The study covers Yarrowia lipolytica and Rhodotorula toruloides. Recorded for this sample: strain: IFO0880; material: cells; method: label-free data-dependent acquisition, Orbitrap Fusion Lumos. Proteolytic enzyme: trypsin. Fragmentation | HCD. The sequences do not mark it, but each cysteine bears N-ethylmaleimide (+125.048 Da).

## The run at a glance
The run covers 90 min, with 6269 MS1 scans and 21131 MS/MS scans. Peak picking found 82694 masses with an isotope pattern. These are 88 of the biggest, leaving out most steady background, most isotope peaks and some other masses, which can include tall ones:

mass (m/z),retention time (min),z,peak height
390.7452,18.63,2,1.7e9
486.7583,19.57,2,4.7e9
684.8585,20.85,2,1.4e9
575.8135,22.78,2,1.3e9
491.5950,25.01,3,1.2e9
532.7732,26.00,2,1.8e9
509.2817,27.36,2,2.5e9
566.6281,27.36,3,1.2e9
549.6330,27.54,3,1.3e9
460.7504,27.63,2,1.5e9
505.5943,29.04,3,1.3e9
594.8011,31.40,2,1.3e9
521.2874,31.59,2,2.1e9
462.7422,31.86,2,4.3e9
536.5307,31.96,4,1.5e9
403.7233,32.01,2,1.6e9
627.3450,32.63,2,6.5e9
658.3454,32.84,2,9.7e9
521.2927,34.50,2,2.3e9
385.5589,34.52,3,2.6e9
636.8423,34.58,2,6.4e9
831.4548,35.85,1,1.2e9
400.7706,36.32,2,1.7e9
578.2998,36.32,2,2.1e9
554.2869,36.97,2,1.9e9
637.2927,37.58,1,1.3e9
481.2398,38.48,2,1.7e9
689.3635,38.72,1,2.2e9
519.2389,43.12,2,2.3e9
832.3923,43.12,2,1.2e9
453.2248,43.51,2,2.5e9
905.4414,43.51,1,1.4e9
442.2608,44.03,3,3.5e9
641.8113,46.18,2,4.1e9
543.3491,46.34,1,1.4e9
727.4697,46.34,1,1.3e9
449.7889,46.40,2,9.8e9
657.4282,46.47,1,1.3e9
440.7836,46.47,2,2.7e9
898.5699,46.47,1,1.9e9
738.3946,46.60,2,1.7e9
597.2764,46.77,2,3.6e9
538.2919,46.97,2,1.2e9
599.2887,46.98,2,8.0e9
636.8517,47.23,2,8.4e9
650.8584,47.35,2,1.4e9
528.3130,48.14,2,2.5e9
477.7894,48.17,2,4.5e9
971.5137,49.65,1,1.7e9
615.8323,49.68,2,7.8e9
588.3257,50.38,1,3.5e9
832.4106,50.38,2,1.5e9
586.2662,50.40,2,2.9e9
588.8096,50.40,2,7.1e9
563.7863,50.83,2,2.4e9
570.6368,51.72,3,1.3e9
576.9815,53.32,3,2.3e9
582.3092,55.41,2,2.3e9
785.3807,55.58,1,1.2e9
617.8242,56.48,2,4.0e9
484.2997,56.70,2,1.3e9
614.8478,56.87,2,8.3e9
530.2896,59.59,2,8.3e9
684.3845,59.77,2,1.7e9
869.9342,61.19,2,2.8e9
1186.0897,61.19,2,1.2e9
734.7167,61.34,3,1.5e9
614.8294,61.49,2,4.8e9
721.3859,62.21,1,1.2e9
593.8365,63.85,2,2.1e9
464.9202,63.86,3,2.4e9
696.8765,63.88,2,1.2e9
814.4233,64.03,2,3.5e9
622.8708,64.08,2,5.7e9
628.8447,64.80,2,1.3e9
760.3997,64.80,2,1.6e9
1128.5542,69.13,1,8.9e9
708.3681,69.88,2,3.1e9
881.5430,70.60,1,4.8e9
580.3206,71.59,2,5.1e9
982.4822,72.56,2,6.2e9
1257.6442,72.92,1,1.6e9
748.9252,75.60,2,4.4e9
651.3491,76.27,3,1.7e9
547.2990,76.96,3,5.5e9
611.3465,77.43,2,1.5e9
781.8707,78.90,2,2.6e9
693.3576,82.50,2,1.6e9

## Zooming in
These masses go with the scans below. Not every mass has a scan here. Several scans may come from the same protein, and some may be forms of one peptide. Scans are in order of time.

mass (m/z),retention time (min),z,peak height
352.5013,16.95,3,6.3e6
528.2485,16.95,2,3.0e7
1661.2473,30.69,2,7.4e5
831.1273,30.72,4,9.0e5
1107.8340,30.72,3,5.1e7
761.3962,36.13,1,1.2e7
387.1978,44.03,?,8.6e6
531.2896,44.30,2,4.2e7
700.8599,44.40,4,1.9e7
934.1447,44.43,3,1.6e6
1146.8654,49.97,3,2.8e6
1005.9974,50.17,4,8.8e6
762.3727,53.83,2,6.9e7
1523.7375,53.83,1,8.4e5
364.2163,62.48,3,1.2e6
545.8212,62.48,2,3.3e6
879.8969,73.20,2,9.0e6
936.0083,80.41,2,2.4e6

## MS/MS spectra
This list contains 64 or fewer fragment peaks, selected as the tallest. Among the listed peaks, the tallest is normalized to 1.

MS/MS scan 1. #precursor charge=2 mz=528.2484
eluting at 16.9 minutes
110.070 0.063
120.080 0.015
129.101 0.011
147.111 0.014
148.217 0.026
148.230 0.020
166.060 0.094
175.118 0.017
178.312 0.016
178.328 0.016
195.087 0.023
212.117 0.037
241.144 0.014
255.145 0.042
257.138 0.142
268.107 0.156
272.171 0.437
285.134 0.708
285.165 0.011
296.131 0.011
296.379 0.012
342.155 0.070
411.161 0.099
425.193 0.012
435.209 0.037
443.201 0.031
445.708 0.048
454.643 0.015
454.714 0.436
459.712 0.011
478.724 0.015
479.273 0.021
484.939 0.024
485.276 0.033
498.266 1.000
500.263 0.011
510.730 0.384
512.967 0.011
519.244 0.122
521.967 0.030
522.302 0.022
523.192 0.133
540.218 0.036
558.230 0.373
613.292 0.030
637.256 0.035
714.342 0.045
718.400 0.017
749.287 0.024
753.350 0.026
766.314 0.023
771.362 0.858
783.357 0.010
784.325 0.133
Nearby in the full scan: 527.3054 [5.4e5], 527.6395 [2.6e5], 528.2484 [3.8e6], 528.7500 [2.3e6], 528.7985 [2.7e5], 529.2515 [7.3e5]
Fragment assignments: y1 +R 175.118, y2 +P 272.171, y4 +PE 498.266, y5 +D 613.292, y6 +T 714.342, y7 +G 771.362, y8^2+ +H 454.714, b2 +FH 285.134, b3 +G 342.155, b4 +T 443.201, b5 +D 558.230, b7 +PE 784.325, y2-NH3 255.145, y7-H2O 753.350, y8-H2O^2+ 445.708, b4-H2O 425.193, b5-H2O 540.218, b7-H2O 766.314, a2 257.138, precursor-H2O^2+ 519.244, int. HG 195.087, int. HGTD 411.161, immonium H 110.070, immonium F 120.080
Possible identities:
  FHGTDPEPR 99%

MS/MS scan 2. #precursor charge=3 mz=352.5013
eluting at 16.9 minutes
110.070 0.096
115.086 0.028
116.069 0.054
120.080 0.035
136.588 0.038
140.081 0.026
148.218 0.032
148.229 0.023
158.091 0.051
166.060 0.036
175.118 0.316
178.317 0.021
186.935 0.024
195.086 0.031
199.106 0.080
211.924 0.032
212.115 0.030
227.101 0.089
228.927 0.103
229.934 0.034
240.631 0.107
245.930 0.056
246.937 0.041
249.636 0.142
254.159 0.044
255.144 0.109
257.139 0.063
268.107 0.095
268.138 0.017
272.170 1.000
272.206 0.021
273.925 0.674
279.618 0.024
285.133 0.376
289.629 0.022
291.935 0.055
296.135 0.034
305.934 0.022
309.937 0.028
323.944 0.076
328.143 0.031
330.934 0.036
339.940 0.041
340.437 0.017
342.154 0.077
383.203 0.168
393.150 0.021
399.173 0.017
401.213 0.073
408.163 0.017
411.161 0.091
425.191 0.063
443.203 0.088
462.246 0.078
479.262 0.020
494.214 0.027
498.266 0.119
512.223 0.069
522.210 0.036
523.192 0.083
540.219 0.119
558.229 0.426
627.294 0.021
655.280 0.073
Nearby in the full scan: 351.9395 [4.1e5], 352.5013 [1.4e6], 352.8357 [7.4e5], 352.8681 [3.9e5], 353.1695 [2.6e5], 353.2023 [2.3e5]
The same neutral mass as scan 1, in a different charge state and at about the same time. Shared peaks include that scan's b2, b3, b4, b5, y1, y2 and y4.
Fragment assignments: y1 +R 175.118, y2 +P 272.170, y2^2+ 136.588, y3 +E 401.213, y4 +P 498.266, y4^2+ 249.636, b2 +FH 285.133, b3 +G 342.154, b4 +T 443.203, b5 +D 558.229, b5^2+ 279.618, b6 +P 655.280, b6^2+ 328.143, y1-NH3 158.091, y2-H2O 254.159, y2-NH3 255.144, y3-H2O 383.203, y4-H2O^2+ 240.631, b4-H2O 425.191, b5-H2O 540.219, a2 257.139, int. HG 195.086, int. PE-CO 199.106, int. PE 227.101, int. HGT 296.135, int. HGTD 411.161, immonium H 110.070, immonium F 120.080
Possible identities:
  FHGTDPEPR 99%

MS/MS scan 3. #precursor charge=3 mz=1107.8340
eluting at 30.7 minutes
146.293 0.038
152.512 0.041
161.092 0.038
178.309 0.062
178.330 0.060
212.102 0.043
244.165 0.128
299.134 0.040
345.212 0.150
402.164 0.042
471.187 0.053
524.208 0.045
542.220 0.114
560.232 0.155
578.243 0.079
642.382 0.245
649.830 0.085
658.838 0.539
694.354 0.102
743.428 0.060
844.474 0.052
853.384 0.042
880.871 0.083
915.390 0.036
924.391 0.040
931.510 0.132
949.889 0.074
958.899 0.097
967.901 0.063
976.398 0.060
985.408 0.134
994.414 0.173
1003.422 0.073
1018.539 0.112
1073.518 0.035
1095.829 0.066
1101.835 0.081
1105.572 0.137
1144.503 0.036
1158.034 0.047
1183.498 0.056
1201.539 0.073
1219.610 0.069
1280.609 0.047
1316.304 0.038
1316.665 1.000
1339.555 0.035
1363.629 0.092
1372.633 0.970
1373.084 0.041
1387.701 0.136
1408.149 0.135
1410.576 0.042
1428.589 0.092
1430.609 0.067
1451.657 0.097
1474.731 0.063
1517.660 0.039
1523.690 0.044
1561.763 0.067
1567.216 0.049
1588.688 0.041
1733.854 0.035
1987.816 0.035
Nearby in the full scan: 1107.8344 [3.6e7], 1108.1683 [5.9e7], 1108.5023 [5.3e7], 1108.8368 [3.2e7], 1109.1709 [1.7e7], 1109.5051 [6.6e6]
Fragment assignments: y2 +PK 244.165, y3 +T 345.212, y6 +PSI 642.382, y7 +T 743.428, y8 +T 844.474, y9 +S 931.510, y10 +S 1018.539, y11 +S 1105.572, y12 +N 1219.610, y13 +P 1316.665, y13^2+ 658.838, y14 +A 1387.701, y14^2+ 694.354, y15 +S 1474.731, y16 +S 1561.763, y25^2+ 1158.034, y26^2+ +S 1201.539, y30^2+ 1372.633, y31^2+ +A 1408.149, y32^2+ +S 1451.657, y34^2+ +GS 1523.690, y35^2+ +S 1567.216, b7 578.243, b17 1430.609, b18 +S 1517.660, b19 +A 1588.688, b21^2+ +GD 880.871, b22^2+ +S 924.391, b23^2+ +S 967.901, b24^2+ +A 1003.422, y13-H2O^2+ 649.830, y30-H2O^2+ 1363.629, b5-H2O 402.164, b7-H2O 560.232, b14-H2O 1183.498, b22-H2O^2+ 915.390, b23-H2O^2+ 958.899, b24-H2O 1987.816, b24-H2O^2+ 994.414, a2 161.092, precursor-H2O^3+ 1101.835, int. PN 212.102, int. PNS 299.134
Possible identities:
  TSSGSSAPSSASHGTGASAGDSSAPNSSSTTPSITPK 99%

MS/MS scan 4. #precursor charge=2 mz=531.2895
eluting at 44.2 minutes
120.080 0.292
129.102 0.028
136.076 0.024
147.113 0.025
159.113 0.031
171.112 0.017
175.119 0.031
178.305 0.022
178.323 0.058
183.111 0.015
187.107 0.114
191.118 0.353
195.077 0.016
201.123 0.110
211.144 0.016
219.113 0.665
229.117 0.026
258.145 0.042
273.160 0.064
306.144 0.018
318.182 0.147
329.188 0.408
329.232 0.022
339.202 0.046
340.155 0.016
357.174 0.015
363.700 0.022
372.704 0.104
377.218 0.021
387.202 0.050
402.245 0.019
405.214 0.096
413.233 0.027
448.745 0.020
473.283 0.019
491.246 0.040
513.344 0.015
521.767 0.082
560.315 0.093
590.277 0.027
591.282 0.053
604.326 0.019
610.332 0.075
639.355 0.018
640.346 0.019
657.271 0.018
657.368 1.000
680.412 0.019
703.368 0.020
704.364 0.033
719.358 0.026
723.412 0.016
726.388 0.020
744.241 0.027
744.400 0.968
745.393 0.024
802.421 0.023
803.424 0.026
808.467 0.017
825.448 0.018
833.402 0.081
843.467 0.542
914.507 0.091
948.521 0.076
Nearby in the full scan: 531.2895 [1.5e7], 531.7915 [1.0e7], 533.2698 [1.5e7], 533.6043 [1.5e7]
Fragment assignments: y1 +R 175.119, y3 +NL 402.245, y4 +A 473.283, y5 +S 560.315, y6 +P 657.368, y6^2+ 329.188, y7 +S 744.400, y7^2+ 372.704, y8 +V 843.467, y9 +A 914.507, b2 +FA 219.113, b3 +V 318.182, b4 +S 405.214, y6-H2O 639.355, y6-NH3 640.346, y7-H2O 726.388, y7-H2O^2+ 363.700, y8-H2O^2+ 413.233, b4-H2O 387.202, a2 191.118, a4 377.218, int. VS-CO 159.113, int. AV 171.112, int. VS 187.107, int. AVS 258.145, immonium F 120.080
Possible identities:
  FAVSPSANLR 99%

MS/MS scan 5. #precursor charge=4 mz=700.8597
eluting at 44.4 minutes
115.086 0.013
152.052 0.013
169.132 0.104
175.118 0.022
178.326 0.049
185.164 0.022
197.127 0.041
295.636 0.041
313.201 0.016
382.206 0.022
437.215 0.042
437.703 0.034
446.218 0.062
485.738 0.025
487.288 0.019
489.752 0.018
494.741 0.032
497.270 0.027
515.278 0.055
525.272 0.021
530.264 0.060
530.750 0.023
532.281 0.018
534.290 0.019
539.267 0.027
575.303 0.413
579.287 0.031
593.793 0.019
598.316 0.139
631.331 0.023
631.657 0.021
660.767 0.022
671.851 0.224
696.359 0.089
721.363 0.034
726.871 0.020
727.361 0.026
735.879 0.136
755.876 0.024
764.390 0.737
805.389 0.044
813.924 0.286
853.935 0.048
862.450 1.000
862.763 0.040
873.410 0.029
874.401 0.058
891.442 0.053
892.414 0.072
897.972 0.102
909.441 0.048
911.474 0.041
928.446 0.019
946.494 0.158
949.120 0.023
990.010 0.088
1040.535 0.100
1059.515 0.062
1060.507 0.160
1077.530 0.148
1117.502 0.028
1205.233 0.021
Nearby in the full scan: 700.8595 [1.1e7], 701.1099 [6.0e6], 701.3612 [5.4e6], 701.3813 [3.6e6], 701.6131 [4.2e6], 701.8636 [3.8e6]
Fragment assignments: y1 +R 175.118, y9 911.474, y10^2+ +R 534.290, y12^2+ +GA 598.316, y13^2+ +F 671.851, y14^2+ +Q 735.879, y15^2+ +G 764.390, y16^2+ +V 813.924, y17^2+ +P 862.450, y17^3+ 575.303, y18^2+ +A 897.972, y19^2+ +P 946.494, y19^3+ 631.331, y20^2+ +S 990.010, y21^2+ +T 1040.535, b7 721.363, b9 +TS 909.441, b11 +PA 1077.530, b11^2+ 539.267, y14-H2O^2+ 726.871, y14-NH3^2+ 727.361, y15-NH3^2+ 755.876, y17-NH3^2+ 853.935, b6-H2O^2+ 295.636, b8-NH3 805.389, b9-NH3 892.414, b9-H2O^2+ 446.218, b10-H2O^2+ 494.741, b11-H2O 1059.515, b11-NH3 1060.507, b11-H2O^2+ 530.264, b11-NH3^2+ 530.750, b12-NH3^2+ 579.287, precursor-H2O^4+ 696.359, int. PV-CO 169.132, int. PV 197.127, int. PVGQ 382.206
Possible identities:
  QSTGPHLTSPAPVGQFGARPASPAQGQR 99%

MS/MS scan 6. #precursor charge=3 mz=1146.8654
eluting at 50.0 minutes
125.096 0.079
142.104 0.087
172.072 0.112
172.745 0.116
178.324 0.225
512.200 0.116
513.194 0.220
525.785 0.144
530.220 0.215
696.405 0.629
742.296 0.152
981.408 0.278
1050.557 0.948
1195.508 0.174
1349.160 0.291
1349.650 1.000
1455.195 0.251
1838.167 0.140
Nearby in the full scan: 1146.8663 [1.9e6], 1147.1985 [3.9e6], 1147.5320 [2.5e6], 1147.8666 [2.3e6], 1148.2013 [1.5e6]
Fragment assignments: y7 696.405, y10 +PQE 1050.557, y10^2+ 525.785, y27^2+ 1349.160, y29^2+ +PD 1455.195, b2 +NG 172.072, b6 530.220, b8 +PD 742.296, b6-NH3 513.194
Possible identities:
  NGASAEPDPPGFNHSEDPSPTAAAAPQEPPANIGK 60%

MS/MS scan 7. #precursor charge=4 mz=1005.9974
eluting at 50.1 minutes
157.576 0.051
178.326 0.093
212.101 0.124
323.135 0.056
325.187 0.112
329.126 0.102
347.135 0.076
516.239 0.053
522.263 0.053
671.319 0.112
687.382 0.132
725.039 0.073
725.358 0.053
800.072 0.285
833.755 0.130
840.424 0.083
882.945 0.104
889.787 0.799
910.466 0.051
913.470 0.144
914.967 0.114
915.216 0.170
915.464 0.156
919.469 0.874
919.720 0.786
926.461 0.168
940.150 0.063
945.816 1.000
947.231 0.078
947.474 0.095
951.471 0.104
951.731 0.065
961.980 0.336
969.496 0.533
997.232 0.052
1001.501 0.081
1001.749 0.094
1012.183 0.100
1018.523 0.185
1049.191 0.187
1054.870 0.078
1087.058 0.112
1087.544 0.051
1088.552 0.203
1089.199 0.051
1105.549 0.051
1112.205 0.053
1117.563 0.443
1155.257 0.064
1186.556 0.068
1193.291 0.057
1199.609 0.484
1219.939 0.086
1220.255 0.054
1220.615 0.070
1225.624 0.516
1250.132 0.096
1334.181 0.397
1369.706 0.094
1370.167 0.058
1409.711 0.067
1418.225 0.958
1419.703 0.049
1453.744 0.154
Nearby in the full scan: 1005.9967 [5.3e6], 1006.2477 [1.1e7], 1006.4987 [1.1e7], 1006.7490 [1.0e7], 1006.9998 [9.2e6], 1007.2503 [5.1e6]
Fragment assignments: y7 687.382, y17^2+ 882.945, y18^2+ +S 926.461, y19^2+ +A 961.980, y20^2+ +L 1018.523, y21^2+ +H 1087.058, y21^3+ 725.039, y23^2+ +PQ 1199.609, y23^3+ 800.072, y24^2+ +T 1250.132, y24^3+ 833.755, y26^2+ +PA 1334.181, y26^3+ 889.787, y27^2+ +A 1369.706, y27^3+ 913.470, y28^2+ +P 1418.225, y28^3+ 945.816, y29^2+ +A 1453.744, y29^3+ 969.496, y30^3+ +Q 1012.183, y31^3+ +Q 1054.870, y32^3+ +T 1088.552, y33^3+ +S 1117.563, y34^3+ +L 1155.257, y36^3+ +PN 1225.624, y36^4+ 919.469, b3 +MSQ 347.135, b6 +PNL 671.319, b11 1186.556, b32^3+ 1112.205, y28-NH3^2+ 1409.711, b3-H2O 329.126, precursor-H2O^4+ 1001.501, precursor-NH3^4+ 1001.749, int. PNL 325.187, y36^4+ M+1 919.720
Possible identities:
  MSQPNLSTQQAPAPATPQHLASPARPGQPMQDVGATPSR 99%

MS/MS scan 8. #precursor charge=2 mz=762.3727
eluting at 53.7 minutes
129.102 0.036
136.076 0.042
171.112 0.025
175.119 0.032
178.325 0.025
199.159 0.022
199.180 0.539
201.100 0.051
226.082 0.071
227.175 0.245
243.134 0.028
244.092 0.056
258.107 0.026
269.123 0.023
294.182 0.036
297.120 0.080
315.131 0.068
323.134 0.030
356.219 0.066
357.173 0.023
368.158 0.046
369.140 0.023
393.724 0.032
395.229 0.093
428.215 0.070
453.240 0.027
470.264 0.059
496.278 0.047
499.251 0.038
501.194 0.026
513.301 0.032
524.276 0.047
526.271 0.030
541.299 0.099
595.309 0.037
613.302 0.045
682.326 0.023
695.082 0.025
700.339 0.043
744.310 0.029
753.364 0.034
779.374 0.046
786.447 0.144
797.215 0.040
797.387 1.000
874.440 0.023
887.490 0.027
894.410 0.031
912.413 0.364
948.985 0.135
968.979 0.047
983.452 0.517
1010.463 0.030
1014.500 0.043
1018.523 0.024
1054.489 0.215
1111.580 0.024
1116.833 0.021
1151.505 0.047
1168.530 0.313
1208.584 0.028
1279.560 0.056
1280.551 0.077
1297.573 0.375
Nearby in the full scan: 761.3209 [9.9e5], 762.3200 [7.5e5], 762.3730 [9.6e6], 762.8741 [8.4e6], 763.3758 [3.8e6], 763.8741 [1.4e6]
Fragment assignments: y2 +FK 294.182, y3 +T 395.229, y4 +M 526.271, y5 +S 613.302, y6 +S 700.339, y7 +P 797.387, y8 +D 912.413, y9 +A 983.452, y10 +A 1054.489, y11 +N 1168.530, y12 +E 1297.573, b2 +LI 227.175, b3 +E 356.219, b4 +N 470.264, b5 +A 541.299, y1-H2O 129.102, y6-H2O 682.326, y7-H2O 779.374, y11-NH3 1151.505, y12-H2O 1279.560, y12-NH3 1280.551, b5-NH3 524.276, b6-NH3 595.309, a2 199.180, a5 513.301, precursor-H2O^2+ 753.364, int. EN-H2O 226.082, int. IE 243.134, int. EN 244.092, int. AAD 258.107, int. ENA-H2O 297.120, int. ENA 315.131, int. IENA 428.215
Possible identities:
  LIENAADPSSMTFK 99%

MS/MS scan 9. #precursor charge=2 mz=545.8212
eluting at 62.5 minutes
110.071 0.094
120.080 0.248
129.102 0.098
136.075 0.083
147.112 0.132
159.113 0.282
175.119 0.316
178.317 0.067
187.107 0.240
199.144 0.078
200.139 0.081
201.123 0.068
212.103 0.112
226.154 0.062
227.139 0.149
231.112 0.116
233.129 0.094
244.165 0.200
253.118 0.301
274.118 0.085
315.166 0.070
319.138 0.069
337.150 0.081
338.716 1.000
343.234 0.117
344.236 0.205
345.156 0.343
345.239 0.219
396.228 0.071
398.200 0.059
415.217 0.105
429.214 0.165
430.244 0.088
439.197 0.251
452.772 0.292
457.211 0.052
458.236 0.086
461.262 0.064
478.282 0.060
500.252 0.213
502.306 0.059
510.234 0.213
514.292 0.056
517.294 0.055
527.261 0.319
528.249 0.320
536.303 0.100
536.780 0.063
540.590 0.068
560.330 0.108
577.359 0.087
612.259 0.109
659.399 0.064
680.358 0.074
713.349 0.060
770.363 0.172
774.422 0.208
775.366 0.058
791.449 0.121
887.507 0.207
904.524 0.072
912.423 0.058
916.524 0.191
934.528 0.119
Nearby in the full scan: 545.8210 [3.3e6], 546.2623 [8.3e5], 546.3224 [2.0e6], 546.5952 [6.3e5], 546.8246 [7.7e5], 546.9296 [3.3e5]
Fragment assignments: y1 +R 175.119, y3 +FR 478.282, y4 +V 577.359, y5^2+ +V 338.716, y6 +D 791.449, y6^2+ 396.228, y7 +I 904.524, y7^2+ 452.772, y8^2+ +V 502.306, b2 +SV 187.107, b4 +ID 415.217, b5 +V 514.292, b8 +VFR 916.524, y3-NH3 461.262, y4-NH3 560.330, y5-NH3 659.399, y6-NH3 774.422, y7-NH3 887.507, a2 159.113, int. VV 199.144, immonium F 120.080
Possible identities:
  SVIDVVFRR 98%

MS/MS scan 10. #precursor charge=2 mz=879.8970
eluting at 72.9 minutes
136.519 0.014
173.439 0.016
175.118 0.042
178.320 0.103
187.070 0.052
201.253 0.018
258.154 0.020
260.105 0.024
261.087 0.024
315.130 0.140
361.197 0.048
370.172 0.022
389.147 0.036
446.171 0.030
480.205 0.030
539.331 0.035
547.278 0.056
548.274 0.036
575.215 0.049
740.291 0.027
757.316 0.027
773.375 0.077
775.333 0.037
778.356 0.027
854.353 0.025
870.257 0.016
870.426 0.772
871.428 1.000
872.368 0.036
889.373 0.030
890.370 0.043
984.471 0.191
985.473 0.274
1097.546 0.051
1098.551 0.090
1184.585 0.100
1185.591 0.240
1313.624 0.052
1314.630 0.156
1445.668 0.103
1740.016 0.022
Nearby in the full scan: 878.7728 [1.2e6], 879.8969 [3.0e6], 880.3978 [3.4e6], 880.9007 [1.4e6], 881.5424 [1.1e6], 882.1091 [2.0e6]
Fragment assignments: y1 +R 175.118, y2 +W 361.197, y3 +W 547.278, y5 +PE 773.375, y6 +P 870.426, y7 +N 984.471, y8 +L 1097.546, y9 +S 1184.585, y10 +E 1313.624, b2 +GE 187.070, b3 +Q 315.130, b4 +M 446.171, b5 +E 575.215, b7 +SL 775.333, b8 +N 889.373, y12-NH3^2+ 778.356, b7-H2O 757.316, int. QM 260.105, int. EQM 389.147
Possible identities:
  GEQMESLNPPEWWR 99%

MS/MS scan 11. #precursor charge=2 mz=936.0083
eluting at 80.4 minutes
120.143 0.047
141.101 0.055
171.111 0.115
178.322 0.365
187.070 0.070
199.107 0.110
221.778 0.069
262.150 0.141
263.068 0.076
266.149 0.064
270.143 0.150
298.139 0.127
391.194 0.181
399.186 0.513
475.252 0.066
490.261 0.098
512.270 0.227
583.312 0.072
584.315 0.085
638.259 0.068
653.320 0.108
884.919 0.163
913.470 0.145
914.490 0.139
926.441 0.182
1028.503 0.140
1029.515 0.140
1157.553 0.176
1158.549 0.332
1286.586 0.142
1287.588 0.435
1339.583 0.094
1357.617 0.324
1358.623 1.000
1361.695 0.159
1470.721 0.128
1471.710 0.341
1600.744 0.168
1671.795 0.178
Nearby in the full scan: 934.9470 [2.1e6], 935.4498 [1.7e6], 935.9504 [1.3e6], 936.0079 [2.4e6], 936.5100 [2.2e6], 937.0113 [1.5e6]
Fragment assignments: -
Possible identities: none found
Several fragments fit a peptide of similar m/z: TPAEIAEEDFLYVESR, 2+, precursor 934.95. Ions: b2 199.107, y2 262.150, b3 270.143, y3 391.194, b4 399.186, y4 490.261, b5 512.270, b6 583.312, y5 653.320, y8 1028.503, y9 1157.553, y10 1286.586, y12 1470.721

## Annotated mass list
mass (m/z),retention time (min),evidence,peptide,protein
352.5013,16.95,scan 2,FHGTDPEPR,BY PROTMAP: gi|647397094|emb|CDR39862.1| RHTO0S04e11056g1_1 [Rhodosporidium toruloides] (A0A0K3CJA5)
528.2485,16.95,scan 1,FHGTDPEPR,BY PROTMAP: gi|647397094|emb|CDR39862.1| RHTO0S04e11056g1_1 [Rhodosporidium toruloides] (A0A0K3CJA5)
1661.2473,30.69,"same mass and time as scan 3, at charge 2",TSSGSSAPSSASHGTGASAGDSSAPNSSSTTPSITPK,BY PROTMAP: gi|472587229|gb|EMS24728.1| regulator of G protein signaling [Rhodosporidium toruloides NP11] gi|647401153|emb|CDR47189.1| RHTO0S14e00474g1_1 [Rhodosporidium toruloides] (A0A0K3CAC6)
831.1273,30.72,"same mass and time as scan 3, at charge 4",TSSGSSAPSSASHGTGASAGDSSAPNSSSTTPSITPK,BY PROTMAP: gi|472587229|gb|EMS24728.1| regulator of G protein signaling [Rhodosporidium toruloides NP11] gi|647401153|emb|CDR47189.1| RHTO0S14e00474g1_1 [Rhodosporidium toruloides] (A0A0K3CAC6)
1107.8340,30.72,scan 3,TSSGSSAPSSASHGTGASAGDSSAPNSSSTTPSITPK,BY PROTMAP: gi|472587229|gb|EMS24728.1| regulator of G protein signaling [Rhodosporidium toruloides NP11] gi|647401153|emb|CDR47189.1| RHTO0S14e00474g1_1 [Rhodosporidium toruloides] (A0A0K3CAC6)
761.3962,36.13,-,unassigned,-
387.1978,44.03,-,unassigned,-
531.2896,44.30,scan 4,FAVSPSANLR,Cell division control protein (A0A2T0AJP0)
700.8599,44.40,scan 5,QSTGPHLTSPAPVGQFGARPASPAQGQR,Cell division control protein (A0A2T0AJP0)
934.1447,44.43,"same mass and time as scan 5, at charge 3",QSTGPHLTSPAPVGQFGARPASPAQGQR,Cell division control protein (A0A2T0AJP0)
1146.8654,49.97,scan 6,NGASAEPDPPGFNHSEDPSPTAAAAPQEPPANIGK (uncertain),"PLD phosphodiesterase domain-containing protein (A0A2T0A0C4), if the peptide is right"
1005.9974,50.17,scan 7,MSQPNLSTQQAPAPATPQHLASPARPGQPMQDVGATPSR,Cell division control protein (A0A2T0AJP0)
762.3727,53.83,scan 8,LIENAADPSSMTFK,BY PROTMAP: gi|472587229|gb|EMS24728.1| regulator of G protein signaling [Rhodosporidium toruloides NP11] gi|647401153|emb|CDR47189.1| RHTO0S14e00474g1_1 [Rhodosporidium toruloides] (A0A0K3CAC6)
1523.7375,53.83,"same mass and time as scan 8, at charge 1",LIENAADPSSMTFK,BY PROTMAP: gi|472587229|gb|EMS24728.1| regulator of G protein signaling [Rhodosporidium toruloides NP11] gi|647401153|emb|CDR47189.1| RHTO0S14e00474g1_1 [Rhodosporidium toruloides] (A0A0K3CAC6)
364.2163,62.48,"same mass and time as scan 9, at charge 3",SVIDVVFRR,BY PROTMAP: gi|472587229|gb|EMS24728.1| regulator of G protein signaling [Rhodosporidium toruloides NP11] gi|647401153|emb|CDR47189.1| RHTO0S14e00474g1_1 [Rhodosporidium toruloides] (A0A0K3CAC6)
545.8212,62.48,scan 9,SVIDVVFRR,BY PROTMAP: gi|472587229|gb|EMS24728.1| regulator of G protein signaling [Rhodosporidium toruloides NP11] gi|647401153|emb|CDR47189.1| RHTO0S14e00474g1_1 [Rhodosporidium toruloides] (A0A0K3CAC6)
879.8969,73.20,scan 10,GEQMESLNPPEWWR,PLD phosphodiesterase domain-containing protein (A0A2T0A0C4)
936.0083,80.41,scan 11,unassigned,-

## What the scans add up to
- Scans 3, 8 and 9: 3 peptides of BY PROTMAP: gi|472587229|gb|EMS24728.1| regulator of G protein signaling [Rhodosporidium toruloides NP11] gi|647401153|emb|CDR47189.1| RHTO0S14e00474g1_1 [Rhodosporidium toruloides] (FGENESH: predicted gene_2.520, A0A0K3CAC6). These scans cover residues 118-131, 190-198 and 675-711 of its 724 residues.
- Scans 4, 5 and 7: 3 peptides of Cell division control protein (AAT19DRAFT_9270, A0A2T0AJP0). These scans cover residues 408-456 and 644-671 of its 1002 residues.